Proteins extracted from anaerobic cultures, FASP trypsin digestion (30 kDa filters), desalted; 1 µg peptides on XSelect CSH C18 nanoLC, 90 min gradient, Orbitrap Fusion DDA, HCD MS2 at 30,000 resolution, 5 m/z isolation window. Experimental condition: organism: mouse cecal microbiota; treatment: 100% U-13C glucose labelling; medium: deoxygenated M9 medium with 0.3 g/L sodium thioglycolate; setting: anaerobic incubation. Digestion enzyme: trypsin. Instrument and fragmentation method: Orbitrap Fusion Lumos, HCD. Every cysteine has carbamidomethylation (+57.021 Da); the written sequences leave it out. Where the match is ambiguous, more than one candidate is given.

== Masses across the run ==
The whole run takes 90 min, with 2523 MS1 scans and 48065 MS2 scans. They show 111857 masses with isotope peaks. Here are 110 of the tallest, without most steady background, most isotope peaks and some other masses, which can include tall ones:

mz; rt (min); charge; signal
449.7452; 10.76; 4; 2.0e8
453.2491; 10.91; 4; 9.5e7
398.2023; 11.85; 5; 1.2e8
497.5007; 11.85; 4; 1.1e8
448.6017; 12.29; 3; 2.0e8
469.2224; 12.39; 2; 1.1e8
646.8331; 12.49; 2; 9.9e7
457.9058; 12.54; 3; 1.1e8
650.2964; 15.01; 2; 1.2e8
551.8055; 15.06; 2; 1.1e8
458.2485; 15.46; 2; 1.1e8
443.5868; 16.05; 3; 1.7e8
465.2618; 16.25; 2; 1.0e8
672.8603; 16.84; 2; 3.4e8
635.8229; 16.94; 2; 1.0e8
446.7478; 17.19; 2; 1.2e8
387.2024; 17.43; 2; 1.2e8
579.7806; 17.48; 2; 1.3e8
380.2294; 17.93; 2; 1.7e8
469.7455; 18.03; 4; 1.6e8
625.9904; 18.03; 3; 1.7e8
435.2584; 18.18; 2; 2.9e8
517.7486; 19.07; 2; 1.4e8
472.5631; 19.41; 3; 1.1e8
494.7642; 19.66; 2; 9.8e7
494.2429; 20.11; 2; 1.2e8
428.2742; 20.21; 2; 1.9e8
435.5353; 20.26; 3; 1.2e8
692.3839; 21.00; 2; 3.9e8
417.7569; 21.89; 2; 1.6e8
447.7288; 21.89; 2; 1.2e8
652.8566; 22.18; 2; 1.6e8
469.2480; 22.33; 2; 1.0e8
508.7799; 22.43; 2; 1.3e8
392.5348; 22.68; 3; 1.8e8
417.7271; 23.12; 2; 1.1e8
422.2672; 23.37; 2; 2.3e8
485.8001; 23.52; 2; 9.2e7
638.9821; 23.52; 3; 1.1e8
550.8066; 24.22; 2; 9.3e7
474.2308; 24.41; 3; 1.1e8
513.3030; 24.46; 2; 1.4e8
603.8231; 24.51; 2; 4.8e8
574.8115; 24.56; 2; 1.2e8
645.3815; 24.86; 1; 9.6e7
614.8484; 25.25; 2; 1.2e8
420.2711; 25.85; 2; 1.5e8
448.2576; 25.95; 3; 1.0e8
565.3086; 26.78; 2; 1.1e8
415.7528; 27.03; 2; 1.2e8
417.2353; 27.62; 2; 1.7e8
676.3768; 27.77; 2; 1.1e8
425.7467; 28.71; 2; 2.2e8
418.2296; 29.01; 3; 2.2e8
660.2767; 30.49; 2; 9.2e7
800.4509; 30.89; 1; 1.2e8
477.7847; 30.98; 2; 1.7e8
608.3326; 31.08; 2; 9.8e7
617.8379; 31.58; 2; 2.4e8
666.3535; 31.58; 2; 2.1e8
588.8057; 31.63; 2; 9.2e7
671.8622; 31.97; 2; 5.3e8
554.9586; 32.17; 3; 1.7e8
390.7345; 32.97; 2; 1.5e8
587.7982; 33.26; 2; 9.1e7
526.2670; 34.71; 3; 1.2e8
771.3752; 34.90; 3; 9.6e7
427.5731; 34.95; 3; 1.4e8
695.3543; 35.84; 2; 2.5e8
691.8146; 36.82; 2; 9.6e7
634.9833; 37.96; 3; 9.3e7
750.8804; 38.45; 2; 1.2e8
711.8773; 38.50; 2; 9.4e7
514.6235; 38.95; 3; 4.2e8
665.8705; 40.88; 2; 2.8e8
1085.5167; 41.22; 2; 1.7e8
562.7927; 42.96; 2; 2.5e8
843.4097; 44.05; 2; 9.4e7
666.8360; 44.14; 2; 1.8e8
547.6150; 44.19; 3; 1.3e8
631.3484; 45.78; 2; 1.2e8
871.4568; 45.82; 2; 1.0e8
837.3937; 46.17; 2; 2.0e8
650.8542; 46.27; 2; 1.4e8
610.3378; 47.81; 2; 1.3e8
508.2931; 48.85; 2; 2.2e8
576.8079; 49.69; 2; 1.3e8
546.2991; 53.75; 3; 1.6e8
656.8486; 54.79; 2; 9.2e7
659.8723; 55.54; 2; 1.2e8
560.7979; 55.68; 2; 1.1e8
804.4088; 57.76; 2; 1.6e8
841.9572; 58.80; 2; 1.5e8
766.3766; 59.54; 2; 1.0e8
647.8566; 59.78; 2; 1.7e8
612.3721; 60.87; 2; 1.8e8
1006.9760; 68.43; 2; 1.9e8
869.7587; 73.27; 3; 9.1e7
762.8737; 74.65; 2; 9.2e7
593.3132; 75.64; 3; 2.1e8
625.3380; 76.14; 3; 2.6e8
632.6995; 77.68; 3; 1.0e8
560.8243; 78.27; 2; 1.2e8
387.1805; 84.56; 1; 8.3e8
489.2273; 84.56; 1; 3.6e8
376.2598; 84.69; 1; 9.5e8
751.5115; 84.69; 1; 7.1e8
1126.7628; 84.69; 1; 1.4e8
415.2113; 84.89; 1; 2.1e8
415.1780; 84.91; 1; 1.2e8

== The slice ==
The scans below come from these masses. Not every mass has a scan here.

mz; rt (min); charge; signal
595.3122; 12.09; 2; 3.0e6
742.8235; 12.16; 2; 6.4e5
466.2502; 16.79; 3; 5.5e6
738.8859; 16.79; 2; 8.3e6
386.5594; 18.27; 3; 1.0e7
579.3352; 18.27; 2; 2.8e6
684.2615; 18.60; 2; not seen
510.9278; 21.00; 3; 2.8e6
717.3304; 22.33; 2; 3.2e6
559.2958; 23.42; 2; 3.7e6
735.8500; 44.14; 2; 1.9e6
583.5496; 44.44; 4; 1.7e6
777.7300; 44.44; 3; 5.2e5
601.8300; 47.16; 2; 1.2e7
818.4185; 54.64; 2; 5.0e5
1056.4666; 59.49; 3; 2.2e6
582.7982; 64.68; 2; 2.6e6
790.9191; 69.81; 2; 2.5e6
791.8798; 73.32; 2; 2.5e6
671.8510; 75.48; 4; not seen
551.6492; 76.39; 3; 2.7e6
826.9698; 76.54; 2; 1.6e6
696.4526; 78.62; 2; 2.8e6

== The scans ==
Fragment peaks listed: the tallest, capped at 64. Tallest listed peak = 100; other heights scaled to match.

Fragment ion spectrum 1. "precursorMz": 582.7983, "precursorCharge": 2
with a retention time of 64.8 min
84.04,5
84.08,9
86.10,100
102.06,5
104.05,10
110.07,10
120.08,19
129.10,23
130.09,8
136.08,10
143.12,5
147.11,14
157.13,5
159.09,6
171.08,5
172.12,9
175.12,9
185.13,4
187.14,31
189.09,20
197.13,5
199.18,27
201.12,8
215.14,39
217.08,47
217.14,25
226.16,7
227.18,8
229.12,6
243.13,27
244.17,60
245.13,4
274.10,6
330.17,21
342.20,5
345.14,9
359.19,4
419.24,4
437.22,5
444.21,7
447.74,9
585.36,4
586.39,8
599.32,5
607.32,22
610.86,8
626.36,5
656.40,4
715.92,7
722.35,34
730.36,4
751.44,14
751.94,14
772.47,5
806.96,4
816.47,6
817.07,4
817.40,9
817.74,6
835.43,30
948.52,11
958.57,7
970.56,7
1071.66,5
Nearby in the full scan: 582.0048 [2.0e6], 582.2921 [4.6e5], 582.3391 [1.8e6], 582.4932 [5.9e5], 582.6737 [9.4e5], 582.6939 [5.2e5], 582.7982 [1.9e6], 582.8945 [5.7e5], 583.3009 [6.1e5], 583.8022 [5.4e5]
Fragment ions:
mz,ion
86.10,Imm-L/I
217.08,b2
722.35,y6
835.43,y7
607.32,y5
330.17,b3
189.09,a2
120.08,Imm-F
948.52,y8
175.12,y1
84.04,Imm-E-H2O
437.22,y3
102.06,Imm-E
342.20,internal ILD
Leading candidate: SEILDGLFDR (0.99)

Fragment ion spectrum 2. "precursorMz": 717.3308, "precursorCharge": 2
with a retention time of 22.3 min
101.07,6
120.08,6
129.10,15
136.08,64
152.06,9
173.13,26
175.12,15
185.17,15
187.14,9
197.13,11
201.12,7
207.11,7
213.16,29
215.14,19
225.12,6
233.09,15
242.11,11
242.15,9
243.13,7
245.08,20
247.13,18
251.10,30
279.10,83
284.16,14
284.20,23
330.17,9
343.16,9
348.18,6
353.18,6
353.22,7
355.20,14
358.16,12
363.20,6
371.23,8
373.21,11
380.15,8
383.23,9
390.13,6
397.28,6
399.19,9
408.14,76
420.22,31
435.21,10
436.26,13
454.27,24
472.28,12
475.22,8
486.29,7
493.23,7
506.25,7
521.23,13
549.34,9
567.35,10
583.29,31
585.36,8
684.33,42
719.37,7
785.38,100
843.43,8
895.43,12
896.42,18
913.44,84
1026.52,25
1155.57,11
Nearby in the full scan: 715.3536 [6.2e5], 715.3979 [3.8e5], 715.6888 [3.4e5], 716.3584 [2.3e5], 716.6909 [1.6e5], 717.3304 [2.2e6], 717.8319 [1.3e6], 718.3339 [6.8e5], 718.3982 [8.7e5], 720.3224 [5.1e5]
Fragment ions:
mz,ion
785.38,y7
913.44,y8
279.10,b2
408.14,b3
136.08,Imm-Y
684.33,y6
583.29,y5
420.22,y4
251.10,a2
1026.52,y9
245.08,internal DE
215.14,internal EL-CO
896.42,y8-NH3
175.12,y1
521.23,b4
895.43,y8-H2O
358.16,internal DEL
1155.57,y10
242.15,internal LQ
380.15,a3
243.13,internal EL
493.23,a4
225.12,internal EL-H2O
390.13,b3-H2O
101.07,Imm-Q
363.20,y3
Leading candidate: YDELQTTYGSTR (0.99)

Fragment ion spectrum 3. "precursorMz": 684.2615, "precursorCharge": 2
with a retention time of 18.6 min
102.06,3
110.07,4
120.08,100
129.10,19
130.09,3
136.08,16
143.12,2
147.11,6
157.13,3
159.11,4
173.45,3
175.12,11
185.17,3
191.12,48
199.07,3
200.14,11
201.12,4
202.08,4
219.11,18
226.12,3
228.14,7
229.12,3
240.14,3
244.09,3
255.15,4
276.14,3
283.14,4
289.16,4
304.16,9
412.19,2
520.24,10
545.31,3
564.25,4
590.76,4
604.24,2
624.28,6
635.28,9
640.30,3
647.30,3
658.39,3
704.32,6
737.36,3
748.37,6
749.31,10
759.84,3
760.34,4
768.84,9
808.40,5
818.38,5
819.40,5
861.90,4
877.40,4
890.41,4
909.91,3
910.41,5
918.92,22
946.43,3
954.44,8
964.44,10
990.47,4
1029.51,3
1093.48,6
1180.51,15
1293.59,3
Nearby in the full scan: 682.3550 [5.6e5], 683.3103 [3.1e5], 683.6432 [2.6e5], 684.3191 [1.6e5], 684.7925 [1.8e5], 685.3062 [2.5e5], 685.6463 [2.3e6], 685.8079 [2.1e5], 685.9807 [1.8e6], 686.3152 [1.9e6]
Fragment ions: none
Leading candidate: no reliable match

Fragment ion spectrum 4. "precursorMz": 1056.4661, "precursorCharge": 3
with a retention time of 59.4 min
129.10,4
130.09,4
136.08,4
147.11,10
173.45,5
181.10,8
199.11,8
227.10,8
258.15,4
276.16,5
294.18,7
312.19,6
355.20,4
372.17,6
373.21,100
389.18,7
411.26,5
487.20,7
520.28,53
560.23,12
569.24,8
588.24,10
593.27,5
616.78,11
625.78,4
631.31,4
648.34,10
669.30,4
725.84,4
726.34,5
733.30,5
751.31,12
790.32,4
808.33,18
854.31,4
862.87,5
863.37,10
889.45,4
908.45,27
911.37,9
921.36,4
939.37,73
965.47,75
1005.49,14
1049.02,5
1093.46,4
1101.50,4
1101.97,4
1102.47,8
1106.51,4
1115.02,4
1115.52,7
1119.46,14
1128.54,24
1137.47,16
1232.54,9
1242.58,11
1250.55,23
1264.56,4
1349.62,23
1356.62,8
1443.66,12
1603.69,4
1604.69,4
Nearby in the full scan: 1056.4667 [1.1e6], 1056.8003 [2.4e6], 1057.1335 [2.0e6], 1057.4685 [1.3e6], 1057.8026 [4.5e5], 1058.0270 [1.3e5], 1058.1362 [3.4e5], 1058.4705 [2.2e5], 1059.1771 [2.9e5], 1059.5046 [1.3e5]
Fragment ions:
mz,ion
373.21,y3
965.47,y8
939.37,b8
520.28,y4
908.45,y7
1128.54,y9
1250.55,b11
1349.62,b12
808.33,b7
1137.47,b10
1119.46,b10-H2O
560.23,b10-H2O 2+
751.31,b6
1443.66,y12
616.78,b11-H2O 2+
1242.58,y10
147.11,y1
648.34,y5
588.24,b5
911.37,a8
1232.54,b11-H2O
181.10,internal PT-H2O
1356.62,y11
227.10,internal PE
199.11,internal PT
1102.47,b19 2+ M+1
569.24,b10 2+
487.20,b4
1115.52,y19 2+ M+1
389.18,internal PYQ
294.18,internal PTI-H2O
372.17,b3
312.19,internal PTI
276.16,y2
733.30,b6-H2O
411.26,internal PTIV
862.87,b15 2+
726.34,b13 2+ M+1
1604.69,y13 M+1
355.20,y3-H2O
129.10,y1-H2O
921.36,b8-H2O
258.15,y2-H2O
130.09,y1-NH3
136.08,Imm-Y
1603.69,y13
1106.51,y19-NH3 2+
1115.02,y19 2+
625.78,b11 2+
1093.46,b19-NH3 2+
1101.97,b19 2+
631.31,y5-NH3
790.32,b7-H2O
725.84,b13 2+
Leading candidate: AYHDTYGMPTIVTNCSNNYGPYQFPEK (0.50); alternatively AYHDTYGMPTLVTNCSNNYGPYQFPEK (0.50)
The I/L forms fit the peaks equally well.

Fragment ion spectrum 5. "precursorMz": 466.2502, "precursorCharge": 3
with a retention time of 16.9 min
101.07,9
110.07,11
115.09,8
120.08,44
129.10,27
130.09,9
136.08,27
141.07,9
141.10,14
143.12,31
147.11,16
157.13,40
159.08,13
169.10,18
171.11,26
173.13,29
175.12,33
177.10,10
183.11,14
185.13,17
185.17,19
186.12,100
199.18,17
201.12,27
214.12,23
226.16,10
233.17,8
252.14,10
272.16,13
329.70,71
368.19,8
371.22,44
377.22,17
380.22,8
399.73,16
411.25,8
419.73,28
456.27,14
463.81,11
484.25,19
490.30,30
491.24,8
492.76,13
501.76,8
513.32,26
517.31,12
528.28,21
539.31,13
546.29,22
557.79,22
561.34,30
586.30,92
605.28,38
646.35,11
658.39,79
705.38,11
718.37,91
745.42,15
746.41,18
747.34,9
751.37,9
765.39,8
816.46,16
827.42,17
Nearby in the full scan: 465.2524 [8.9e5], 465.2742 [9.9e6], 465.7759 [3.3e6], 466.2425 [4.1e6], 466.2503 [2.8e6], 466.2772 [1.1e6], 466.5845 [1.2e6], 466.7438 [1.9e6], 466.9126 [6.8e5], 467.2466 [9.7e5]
Fragment ions:
mz,ion
175.12,y1
201.12,a2
528.28,y9 2+
492.76,y8 2+
110.07,Imm-H
101.07,Imm-Q
Leading candidate: EVIALQDMGHKR (0.90)
Probable co-eluting peptide: LGTPAITTR (2+), giving b2 171.11, b3 272.16, y3 377.22, y4 490.30, y5 561.34, y6 658.39, y8 816.46

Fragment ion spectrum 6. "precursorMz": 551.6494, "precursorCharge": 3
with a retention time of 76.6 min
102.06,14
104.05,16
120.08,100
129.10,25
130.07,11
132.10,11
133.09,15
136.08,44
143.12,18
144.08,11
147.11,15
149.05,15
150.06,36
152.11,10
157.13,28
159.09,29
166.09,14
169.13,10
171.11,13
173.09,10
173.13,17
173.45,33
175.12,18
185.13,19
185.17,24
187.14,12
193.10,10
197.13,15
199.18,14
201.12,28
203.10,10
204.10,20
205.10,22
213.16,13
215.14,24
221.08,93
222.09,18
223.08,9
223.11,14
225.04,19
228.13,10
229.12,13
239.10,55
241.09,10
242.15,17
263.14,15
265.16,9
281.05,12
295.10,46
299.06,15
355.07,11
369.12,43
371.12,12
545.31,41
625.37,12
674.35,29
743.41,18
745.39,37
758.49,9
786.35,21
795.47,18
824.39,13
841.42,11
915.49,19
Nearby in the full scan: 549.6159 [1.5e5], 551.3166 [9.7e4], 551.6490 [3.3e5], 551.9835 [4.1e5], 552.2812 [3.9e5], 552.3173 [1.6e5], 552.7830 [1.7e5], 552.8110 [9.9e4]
Fragment ions:
mz,ion
545.31,y5
745.39,y7
674.35,y6
915.49,y9
143.12,a2
795.47,b9
175.12,y1
102.06,Imm-E
171.11,b2
625.37,b7
Leading candidate: IGIAAQALGIAEGALER (0.45); alternatively IGIAAQALGLAEGALER (0.45)
The I/L forms fit the peaks equally well.

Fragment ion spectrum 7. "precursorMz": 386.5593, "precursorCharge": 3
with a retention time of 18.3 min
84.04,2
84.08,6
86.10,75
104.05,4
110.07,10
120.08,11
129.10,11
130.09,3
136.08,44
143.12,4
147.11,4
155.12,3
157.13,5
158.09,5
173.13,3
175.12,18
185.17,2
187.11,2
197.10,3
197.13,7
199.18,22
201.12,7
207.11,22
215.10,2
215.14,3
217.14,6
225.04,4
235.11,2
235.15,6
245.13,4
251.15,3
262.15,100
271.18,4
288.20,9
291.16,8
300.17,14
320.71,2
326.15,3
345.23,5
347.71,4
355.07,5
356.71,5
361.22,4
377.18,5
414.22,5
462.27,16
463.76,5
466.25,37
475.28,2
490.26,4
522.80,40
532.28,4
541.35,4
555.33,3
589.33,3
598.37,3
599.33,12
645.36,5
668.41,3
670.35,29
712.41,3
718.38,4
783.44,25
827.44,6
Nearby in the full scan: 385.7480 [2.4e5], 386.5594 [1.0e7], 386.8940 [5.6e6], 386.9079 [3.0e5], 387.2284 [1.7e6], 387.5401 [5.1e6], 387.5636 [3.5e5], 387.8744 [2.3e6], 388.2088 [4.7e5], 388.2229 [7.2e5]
Fragment ions:
mz,ion
262.15,y2
86.10,Imm-L/I
522.80,y9 2+
466.25,y8 2+
199.18,a2
175.12,y1
158.09,y1-NH3
377.18,y3
245.13,y2-NH3
718.38,y6
490.26,y4
668.41,b6
589.33,y5
84.04,Imm-E-H2O
Leading candidate: IIGREVLDSR (0.99)
Probable co-eluting peptide: AYVDIHTSVR (3+), giving b2 235.11, y3 361.22, y4 462.27, y5 599.33, y6 712.41, y7 827.44

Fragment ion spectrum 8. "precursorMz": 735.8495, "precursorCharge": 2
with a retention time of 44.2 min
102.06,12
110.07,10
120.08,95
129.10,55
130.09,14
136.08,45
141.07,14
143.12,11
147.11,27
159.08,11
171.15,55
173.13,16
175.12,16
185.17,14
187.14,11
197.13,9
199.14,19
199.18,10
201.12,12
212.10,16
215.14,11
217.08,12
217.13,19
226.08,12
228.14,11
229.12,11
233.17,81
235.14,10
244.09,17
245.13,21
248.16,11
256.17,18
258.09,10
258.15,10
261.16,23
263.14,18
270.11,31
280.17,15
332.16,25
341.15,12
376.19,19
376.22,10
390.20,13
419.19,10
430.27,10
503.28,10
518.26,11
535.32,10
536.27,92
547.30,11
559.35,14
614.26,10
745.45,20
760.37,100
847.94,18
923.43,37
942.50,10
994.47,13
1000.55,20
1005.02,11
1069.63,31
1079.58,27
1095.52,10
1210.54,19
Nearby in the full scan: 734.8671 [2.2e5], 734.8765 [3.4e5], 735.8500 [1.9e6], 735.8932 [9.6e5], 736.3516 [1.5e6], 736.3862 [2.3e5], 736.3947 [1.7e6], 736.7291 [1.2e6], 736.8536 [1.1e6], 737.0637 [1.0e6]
Fragment ions:
mz,ion
760.37,y6
120.08,Imm-F
233.17,a2
129.10,y1-H2O
136.08,Imm-Y
923.43,y7
147.11,y1
332.16,internal AYP
261.16,b2
1210.54,y10
376.19,b3
130.09,y1-NH3
390.20,y3
994.47,y8
102.06,Imm-E
503.28,y4
1095.52,y9
614.26,internal PCLNE
258.15,y2-H2O
Leading candidate: FLDTAYPCLNEK (0.99)

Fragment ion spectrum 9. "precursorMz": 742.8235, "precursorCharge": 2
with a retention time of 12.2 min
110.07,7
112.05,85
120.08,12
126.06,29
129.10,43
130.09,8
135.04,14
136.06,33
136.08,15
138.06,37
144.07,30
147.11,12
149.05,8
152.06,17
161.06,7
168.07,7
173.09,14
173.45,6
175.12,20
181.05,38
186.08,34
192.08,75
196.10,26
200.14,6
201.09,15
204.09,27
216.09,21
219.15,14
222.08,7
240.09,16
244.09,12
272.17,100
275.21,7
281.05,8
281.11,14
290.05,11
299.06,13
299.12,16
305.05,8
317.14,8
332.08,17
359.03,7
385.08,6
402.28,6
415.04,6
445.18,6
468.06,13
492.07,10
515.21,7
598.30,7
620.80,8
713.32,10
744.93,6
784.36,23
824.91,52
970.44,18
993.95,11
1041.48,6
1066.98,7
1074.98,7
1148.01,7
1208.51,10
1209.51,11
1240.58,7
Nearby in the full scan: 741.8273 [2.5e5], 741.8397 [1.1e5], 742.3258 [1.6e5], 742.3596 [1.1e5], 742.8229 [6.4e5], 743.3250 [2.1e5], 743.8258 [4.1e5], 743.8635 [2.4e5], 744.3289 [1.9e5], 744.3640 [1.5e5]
Fragment ions:
mz,ion
129.10,y1-H2O
784.36,y7
970.44,y8
201.09,b2
173.09,a2
147.11,y1
713.32,y6
130.09,y1-NH3
515.21,b5
598.30,y5
110.07,Imm-H
1041.48,y9
Leading candidate: AEENAWADANHEK (0.90)

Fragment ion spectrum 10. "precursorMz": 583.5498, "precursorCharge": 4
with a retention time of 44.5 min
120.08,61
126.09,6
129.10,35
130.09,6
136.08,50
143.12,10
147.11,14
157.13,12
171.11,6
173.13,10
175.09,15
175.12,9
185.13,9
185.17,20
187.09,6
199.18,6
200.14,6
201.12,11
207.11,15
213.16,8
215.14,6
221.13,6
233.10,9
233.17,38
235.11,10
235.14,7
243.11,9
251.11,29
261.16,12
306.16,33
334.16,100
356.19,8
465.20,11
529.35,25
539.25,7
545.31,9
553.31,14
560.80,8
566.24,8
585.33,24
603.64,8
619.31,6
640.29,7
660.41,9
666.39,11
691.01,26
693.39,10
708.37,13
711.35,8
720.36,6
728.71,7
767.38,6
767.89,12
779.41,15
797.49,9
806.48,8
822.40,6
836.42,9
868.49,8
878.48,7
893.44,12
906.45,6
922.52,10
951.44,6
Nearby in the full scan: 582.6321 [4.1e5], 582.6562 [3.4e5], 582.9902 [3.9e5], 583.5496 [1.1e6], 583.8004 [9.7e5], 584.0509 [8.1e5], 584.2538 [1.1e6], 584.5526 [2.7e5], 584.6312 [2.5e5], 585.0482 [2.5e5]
Fragment ions:
mz,ion
120.08,Imm-F
136.08,Imm-Y
233.17,a2
129.10,y1-H2O
691.01,y19 3+
779.41,b6-H2O
147.11,y1
893.44,y9
261.16,b2
767.89,y15 2+
836.42,y16 2+
603.64,y17 3+
711.35,y14 2+
560.80,y11 2+
728.71,y20 3+
822.40,y8
130.09,y1-NH3
Leading candidate: FLYVHHLGEDVKAGDAVAFDK (0.99)

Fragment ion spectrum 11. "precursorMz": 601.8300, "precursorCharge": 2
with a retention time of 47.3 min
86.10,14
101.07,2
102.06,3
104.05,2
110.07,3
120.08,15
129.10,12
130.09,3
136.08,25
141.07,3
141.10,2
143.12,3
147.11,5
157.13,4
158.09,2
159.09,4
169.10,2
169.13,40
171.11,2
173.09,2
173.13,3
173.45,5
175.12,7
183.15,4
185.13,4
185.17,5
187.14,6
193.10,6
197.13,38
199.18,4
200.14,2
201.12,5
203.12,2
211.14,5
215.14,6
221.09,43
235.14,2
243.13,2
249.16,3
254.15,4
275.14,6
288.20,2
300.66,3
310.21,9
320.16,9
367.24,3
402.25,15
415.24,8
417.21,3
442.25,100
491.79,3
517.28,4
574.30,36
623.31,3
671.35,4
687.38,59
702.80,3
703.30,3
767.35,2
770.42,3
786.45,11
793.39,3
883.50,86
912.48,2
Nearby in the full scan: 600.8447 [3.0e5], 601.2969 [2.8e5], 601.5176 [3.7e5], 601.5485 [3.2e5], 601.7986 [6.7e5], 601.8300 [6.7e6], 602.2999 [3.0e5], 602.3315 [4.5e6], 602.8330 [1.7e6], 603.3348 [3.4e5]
Fragment ions:
mz,ion
442.25,y9 2+
883.50,y9
687.38,y7
221.09,b2
169.13,internal VP-CO
197.13,internal VP
574.30,y6
136.08,Imm-Y
402.25,y4
86.10,Imm-L/I
786.45,y8
310.21,internal PVI
320.16,b3
175.12,y1
193.10,a2
517.28,y5
254.15,internal GVP
491.79,y10 2+
417.21,b4
143.12,internal IG-CO
367.24,internal PVIG
288.20,y2
158.09,y1-NH3
171.11,internal IG
Leading candidate: YGVPVIGDGGLR (0.99)

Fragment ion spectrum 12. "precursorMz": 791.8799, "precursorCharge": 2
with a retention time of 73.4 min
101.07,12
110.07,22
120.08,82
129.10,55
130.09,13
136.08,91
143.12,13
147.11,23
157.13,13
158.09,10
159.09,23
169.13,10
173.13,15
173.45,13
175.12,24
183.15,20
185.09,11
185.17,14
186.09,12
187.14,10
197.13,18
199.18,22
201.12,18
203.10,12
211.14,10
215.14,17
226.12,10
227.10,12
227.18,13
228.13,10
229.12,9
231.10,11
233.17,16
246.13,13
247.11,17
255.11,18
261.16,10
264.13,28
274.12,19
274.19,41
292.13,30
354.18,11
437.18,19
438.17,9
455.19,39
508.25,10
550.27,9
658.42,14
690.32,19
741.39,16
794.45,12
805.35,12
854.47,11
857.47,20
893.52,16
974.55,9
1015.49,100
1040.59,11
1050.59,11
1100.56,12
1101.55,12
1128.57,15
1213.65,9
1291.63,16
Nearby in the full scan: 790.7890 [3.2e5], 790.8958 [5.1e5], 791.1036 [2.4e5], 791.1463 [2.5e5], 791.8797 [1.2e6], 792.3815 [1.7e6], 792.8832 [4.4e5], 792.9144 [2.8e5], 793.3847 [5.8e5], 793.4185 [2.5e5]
Fragment ions:
mz,ion
1015.49,y8
136.08,Imm-Y
274.19,y2
455.19,b3
292.13,b2
264.13,a2
175.12,y1
159.09,Imm-W
183.15,internal LP-CO
274.12,b2-H2O
437.18,b3-H2O
690.32,y5
201.12,internal LD-CO
1291.63,y10
1128.57,y9
805.35,y6
101.07,a1
211.14,internal LP
158.09,y1-NH3
508.25,y8 2+
229.12,internal LD
550.27,b4-H2O
438.17,b3-NH3
Leading candidate: QYYLPLDWDDVR (0.99)

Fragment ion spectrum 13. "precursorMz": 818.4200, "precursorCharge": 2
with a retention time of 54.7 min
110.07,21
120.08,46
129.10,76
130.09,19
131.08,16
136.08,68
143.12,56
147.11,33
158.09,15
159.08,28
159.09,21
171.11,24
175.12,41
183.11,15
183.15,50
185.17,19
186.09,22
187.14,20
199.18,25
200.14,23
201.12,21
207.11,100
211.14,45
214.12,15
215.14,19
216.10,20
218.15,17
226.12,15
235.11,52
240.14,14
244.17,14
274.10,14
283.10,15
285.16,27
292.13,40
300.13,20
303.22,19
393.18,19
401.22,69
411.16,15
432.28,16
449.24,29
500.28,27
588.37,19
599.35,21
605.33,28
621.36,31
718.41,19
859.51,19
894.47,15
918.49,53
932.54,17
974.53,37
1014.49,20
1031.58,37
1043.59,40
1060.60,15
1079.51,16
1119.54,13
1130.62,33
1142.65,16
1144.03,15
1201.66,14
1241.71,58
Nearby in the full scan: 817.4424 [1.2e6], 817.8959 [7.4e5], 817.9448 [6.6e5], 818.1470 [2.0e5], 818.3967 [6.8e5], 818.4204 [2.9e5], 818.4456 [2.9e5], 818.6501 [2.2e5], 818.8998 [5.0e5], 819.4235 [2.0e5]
Fragment ions:
mz,ion
129.10,y1-H2O
120.08,Imm-F
147.11,y1
449.24,y5
159.08,a2
605.33,y7
1014.49,b9-NH3
130.09,y1-NH3
718.41,y8
932.54,y10
283.10,b3-H2O
411.16,b4-H2O
1060.60,y11
Leading candidate: EGNQFQTLLGVTGSGK (0.90)
Probable co-eluting peptide: SADCAGVDFIVVPER (2+), giving y1 175.12, b3 274.10, y3 401.22, y4 500.28, y5 599.35, y7 859.51, y8 974.53, y10 1130.62, y11 1201.66

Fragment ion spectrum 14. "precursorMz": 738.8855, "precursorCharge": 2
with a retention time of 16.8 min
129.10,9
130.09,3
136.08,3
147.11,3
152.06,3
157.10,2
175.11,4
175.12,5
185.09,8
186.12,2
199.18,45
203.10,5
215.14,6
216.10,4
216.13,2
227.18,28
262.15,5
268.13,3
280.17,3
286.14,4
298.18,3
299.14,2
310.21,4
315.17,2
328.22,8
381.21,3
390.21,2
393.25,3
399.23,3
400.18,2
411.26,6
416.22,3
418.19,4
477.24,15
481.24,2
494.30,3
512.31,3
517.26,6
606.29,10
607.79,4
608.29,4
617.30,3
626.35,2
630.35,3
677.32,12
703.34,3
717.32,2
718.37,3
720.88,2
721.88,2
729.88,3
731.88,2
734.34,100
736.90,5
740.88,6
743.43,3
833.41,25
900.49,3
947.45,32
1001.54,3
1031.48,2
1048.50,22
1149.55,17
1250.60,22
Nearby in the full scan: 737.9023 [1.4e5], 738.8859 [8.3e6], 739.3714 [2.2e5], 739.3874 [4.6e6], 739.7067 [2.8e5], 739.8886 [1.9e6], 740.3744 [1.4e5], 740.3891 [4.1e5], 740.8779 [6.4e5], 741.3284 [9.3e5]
Fragment ions:
mz,ion
734.34,y7
199.18,a2
947.45,y9
227.18,b2
833.41,y8
1250.60,y12
1048.50,y10
1149.55,y11
477.24,y4
677.32,y6
606.29,y5
129.10,internal VG-CO
328.22,b3
185.09,internal TT-H2O
411.26,b4-H2O
215.14,internal LT
203.10,internal TT
175.12,y1
262.15,y2
310.21,b3-H2O
216.10,internal TN
175.11,internal TT-CO
418.19,internal TTTN
729.88,precursor-H2O 2+
743.43,b7
512.31,b5-H2O
416.22,internal TTNV
315.17,internal TNV
390.21,y3
626.35,b6-H2O
1031.48,y10-NH3
717.32,y7-NH3
157.10,internal VG
Leading candidate: ILTTTNVGAESQSR (0.99)

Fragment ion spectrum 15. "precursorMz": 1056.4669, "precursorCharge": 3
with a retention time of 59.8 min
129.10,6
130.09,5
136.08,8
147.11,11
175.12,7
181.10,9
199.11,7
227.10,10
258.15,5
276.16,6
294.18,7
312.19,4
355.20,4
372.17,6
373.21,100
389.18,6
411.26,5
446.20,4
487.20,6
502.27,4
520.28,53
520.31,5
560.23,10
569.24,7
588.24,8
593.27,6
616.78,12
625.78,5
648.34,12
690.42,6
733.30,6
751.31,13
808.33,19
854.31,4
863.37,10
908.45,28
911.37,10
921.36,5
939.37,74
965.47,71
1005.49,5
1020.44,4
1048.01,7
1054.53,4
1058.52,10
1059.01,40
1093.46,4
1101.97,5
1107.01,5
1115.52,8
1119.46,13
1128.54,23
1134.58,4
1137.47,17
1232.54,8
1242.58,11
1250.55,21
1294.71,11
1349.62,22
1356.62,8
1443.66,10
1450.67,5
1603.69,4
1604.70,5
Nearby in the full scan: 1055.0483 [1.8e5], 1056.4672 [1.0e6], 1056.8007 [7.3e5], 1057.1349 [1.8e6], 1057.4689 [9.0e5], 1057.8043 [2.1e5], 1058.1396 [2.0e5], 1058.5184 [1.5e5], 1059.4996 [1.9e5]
Fragment ions:
mz,ion
373.21,y3
939.37,b8
965.47,y8
520.28,y4
908.45,y7
1128.54,y9
1349.62,b12
1250.55,b11
808.33,b7
1137.47,b10
751.31,b6
1119.46,b10-H2O
648.34,y5
616.78,b11-H2O 2+
1242.58,y10
147.11,y1
1443.66,y12
911.37,a8
227.10,internal PE
560.23,b10-H2O 2+
181.10,internal PT-H2O
1356.62,y11
588.24,b5
136.08,Imm-Y
1232.54,b11-H2O
294.18,internal PTI-H2O
199.11,internal PT
569.24,b10 2+
487.20,b4
389.18,internal PYQ
372.17,b3
129.10,y1-H2O
733.30,b6-H2O
276.16,y2
625.78,b11 2+
1101.97,b19 2+
130.09,y1-NH3
411.26,internal PTIV
921.36,b8-H2O
258.15,y2-H2O
1604.70,y13 M+1
1450.67,b13
446.20,internal GPYQ
312.19,internal PTI
1093.46,b19-NH3 2+
1603.69,y13
502.27,y4-H2O
355.20,y3-H2O
1020.44,b18 2+
Leading candidate: AYHDTYGMPTIVTNCSNNYGPYQFPEK (0.75); alternatively AYHDTYGMPTLVTNCSNNYGPYQFPEK (0.25)
The I/L forms fit the peaks equally well.

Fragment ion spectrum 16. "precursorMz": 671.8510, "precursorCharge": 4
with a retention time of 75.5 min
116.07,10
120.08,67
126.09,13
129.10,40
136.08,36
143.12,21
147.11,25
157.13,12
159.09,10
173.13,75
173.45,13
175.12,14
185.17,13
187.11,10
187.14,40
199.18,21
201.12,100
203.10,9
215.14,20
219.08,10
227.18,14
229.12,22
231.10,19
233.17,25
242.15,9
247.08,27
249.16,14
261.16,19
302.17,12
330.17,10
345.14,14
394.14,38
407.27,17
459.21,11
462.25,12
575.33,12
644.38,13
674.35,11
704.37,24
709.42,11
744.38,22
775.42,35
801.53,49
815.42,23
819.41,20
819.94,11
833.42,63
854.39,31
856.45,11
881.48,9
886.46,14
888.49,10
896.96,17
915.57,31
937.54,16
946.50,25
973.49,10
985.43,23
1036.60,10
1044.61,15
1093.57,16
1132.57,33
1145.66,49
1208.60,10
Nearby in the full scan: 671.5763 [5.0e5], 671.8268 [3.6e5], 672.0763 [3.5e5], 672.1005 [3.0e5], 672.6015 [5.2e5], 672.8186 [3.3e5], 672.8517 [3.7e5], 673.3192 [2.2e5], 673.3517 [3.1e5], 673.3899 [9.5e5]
Fragment ions: none
Leading candidate: not identified

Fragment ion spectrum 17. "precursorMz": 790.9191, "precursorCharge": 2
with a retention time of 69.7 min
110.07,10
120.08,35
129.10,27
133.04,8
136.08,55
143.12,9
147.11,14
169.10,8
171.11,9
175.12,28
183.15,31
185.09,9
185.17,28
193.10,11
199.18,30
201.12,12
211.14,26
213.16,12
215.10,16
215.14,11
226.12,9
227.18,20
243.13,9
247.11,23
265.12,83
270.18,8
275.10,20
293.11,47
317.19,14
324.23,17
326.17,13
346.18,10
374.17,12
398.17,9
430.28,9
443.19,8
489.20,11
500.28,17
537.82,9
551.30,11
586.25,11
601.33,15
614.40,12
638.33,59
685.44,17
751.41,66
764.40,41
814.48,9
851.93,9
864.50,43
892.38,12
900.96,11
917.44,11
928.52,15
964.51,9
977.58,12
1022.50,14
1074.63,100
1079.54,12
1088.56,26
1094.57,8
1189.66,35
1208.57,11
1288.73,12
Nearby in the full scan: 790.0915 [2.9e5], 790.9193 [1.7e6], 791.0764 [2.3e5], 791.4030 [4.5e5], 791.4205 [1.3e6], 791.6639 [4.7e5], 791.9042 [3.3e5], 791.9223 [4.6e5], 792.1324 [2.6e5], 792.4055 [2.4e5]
Fragment ions:
mz,ion
1074.63,y9
265.12,a2
751.41,y6
638.33,y5
136.08,Imm-Y
293.11,b2
864.50,y7
1189.66,y10
183.15,internal PL-CO
199.18,internal LL-CO
175.12,y1
211.14,internal PL
227.18,internal LL
275.10,b2-H2O
324.23,internal PLL
215.10,internal VD
326.17,internal DPL
374.17,b3-H2O
977.58,y8
201.12,internal IS
1288.73,y11
551.30,y4
586.25,b5-H2O
489.20,b4-H2O
537.82,y9 2+
Leading candidate: EYVDPLLISYVNR (0.99)

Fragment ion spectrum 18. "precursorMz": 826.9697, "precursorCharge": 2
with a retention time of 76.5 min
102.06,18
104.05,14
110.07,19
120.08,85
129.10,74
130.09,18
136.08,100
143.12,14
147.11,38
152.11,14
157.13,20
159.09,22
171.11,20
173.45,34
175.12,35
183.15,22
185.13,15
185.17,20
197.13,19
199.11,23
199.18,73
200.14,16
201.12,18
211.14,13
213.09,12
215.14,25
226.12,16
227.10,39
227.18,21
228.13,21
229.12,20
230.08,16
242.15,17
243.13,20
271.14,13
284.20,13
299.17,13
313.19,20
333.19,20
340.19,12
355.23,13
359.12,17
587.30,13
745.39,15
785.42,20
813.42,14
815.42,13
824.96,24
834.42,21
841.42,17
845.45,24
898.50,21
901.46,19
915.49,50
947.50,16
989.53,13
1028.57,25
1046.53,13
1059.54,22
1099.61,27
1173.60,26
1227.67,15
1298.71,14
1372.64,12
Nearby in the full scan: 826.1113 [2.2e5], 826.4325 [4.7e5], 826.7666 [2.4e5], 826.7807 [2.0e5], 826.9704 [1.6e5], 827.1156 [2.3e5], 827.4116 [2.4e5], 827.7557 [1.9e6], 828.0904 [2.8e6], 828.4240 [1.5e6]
Fragment ions:
mz,ion
915.49,y9
175.12,y1
1099.61,y11
1028.57,y10
171.11,b2
102.06,Imm-E
1227.67,y12
745.39,y7
143.12,a2
1298.71,y13
355.23,b4
284.20,b3
Leading candidate: IGIAAQALGIAEGALER (0.50); alternatively IGIAAQALGLAEGALER (0.50)
The I/L forms fit the peaks equally well.

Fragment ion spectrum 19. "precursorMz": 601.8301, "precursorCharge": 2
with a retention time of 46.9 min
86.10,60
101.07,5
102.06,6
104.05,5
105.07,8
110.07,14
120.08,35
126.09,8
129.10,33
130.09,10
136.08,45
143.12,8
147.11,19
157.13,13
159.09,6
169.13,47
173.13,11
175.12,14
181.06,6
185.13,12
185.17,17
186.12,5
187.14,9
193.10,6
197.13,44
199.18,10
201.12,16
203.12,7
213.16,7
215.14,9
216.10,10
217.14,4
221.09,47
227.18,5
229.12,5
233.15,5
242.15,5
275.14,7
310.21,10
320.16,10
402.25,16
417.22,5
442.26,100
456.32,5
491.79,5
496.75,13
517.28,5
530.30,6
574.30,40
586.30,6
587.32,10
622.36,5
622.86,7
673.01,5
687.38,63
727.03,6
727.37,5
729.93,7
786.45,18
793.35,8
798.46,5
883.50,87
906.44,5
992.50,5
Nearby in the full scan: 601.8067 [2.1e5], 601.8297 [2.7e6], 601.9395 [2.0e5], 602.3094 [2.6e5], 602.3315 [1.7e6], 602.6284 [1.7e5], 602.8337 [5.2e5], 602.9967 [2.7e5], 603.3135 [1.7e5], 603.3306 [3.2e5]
The same precursor as scan 11 and at about the same time. Shared peaks include scan 11's y4, y5, y6, y7, y8, y9, y9 2+ and y10 2+.
Fragment ions:
mz,ion
442.26,y9 2+
883.50,y9
687.38,y7
86.10,Imm-L/I
169.13,internal VP-CO
221.09,b2
136.08,Imm-Y
197.13,internal VP
574.30,y6
786.45,y8
185.17,internal VI-CO
402.25,y4
175.12,y1
320.16,b3
310.21,internal PVI
213.16,internal VI
193.10,a2
517.28,y5
491.79,y10 2+
417.22,b4
Leading candidate: YGVPVIGDGGLR (0.99)

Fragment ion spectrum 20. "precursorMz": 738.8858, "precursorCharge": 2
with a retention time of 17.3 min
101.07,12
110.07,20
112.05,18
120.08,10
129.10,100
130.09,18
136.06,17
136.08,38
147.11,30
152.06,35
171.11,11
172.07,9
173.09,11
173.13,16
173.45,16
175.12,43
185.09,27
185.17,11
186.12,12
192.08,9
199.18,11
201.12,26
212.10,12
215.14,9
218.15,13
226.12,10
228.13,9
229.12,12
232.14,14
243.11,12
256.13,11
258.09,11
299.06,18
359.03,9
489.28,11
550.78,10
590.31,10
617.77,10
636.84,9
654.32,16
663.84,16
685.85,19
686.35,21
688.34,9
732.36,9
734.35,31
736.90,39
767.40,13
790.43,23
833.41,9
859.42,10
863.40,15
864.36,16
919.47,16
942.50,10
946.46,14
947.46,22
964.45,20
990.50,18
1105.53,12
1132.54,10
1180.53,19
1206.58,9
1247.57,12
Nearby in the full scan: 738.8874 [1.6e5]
Fragment ions:
mz,ion
129.10,y1-H2O
147.11,y1
201.12,a2
130.09,y1-NH3
218.15,y2
229.12,b2
489.28,y4
120.08,Imm-F
Leading candidate: DLPVERMFRDAK (0.85)

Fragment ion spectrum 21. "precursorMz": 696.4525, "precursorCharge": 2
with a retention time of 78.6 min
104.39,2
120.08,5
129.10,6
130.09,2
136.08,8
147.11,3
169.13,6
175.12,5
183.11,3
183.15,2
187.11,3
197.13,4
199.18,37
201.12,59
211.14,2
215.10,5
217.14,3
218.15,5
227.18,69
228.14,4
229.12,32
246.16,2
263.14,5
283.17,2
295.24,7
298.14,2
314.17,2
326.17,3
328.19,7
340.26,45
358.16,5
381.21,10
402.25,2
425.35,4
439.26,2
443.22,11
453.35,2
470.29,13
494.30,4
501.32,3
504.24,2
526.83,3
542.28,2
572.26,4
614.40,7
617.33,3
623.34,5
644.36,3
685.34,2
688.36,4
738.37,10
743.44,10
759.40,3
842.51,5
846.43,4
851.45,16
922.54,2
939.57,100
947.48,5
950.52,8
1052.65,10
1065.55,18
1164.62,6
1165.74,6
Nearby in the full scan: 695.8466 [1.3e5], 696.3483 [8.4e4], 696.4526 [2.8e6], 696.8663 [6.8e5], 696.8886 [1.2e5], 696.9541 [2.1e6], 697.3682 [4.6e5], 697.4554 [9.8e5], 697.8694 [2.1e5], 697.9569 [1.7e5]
Fragment ions:
mz,ion
939.57,y8
227.18,b2
201.12,internal VE-CO
340.26,b3
199.18,a2
229.12,internal VE
470.29,y8 2+
1052.65,y9
743.44,y6
614.40,y5
1165.74,y10
169.13,internal PV-CO
842.51,y7
175.12,y1
228.14,internal NL
197.13,internal PV
425.35,a4
501.32,y4
526.83,y9 2+
326.17,internal PVE
439.26,internal LPVE
922.54,y8-NH3
453.35,b4
402.25,y3
211.14,internal LP
183.15,internal LP-CO
Leading candidate: LLLLPVELVNLR (0.99)

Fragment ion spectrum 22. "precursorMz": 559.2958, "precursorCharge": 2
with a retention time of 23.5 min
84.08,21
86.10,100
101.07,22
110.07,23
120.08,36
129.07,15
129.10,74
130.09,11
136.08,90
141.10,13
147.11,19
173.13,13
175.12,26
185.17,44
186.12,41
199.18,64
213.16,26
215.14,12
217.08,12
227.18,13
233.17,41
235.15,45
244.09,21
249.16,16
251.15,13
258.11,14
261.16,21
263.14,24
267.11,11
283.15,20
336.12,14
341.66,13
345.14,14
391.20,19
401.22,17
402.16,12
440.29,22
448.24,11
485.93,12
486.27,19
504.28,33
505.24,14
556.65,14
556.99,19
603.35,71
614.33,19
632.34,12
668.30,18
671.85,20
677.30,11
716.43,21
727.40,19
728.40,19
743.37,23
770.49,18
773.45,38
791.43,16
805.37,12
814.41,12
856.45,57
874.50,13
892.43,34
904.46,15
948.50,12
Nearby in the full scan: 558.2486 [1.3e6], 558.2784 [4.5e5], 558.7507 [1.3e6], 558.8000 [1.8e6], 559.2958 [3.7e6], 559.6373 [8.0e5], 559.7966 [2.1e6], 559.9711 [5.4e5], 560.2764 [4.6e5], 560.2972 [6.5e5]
Fragment ions:
mz,ion
86.10,Imm-L/I
603.35,y5
773.45,y7
504.28,y4
175.12,y1
101.07,a2
716.43,y6
244.09,b3
727.40,b8
391.20,y3
486.27,y4-H2O
129.07,b2
345.14,b4
874.50,y8
402.16,b5
Leading candidate: GADTGIVLTDR (0.99)

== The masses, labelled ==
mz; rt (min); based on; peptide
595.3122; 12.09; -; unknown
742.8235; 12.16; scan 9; AEENAWADANHEK
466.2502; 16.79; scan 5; EVIALQDMGHKR
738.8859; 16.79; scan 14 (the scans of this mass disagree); ILTTTNVGAESQSR
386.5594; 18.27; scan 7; IIGREVLDSR
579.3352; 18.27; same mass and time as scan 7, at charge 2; IIGREVLDSR
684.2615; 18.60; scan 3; unknown
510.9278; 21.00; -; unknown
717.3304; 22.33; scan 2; YDELQTTYGSTR
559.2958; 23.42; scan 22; GADTGIVLTDR
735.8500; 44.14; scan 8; FLDTAYPCLNEK
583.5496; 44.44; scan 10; FLYVHHLGEDVKAGDAVAFDK
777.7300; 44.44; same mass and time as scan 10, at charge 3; FLYVHHLGEDVKAGDAVAFDK
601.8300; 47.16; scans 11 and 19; YGVPVIGDGGLR
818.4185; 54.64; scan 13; EGNQFQTLLGVTGSGK
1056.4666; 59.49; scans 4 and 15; AYHDTYGMPTIVTNCSNNYGPYQFPEK (I or L uncertain)
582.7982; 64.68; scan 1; SEILDGLFDR
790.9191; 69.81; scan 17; EYVDPLLISYVNR
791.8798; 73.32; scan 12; QYYLPLDWDDVR
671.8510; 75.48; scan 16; unknown
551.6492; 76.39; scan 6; IGIAAQALGIAEGALER (I or L uncertain)
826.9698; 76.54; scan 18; IGIAAQALGIAEGALER (I or L uncertain)
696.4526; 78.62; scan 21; LLLLPVELVNLR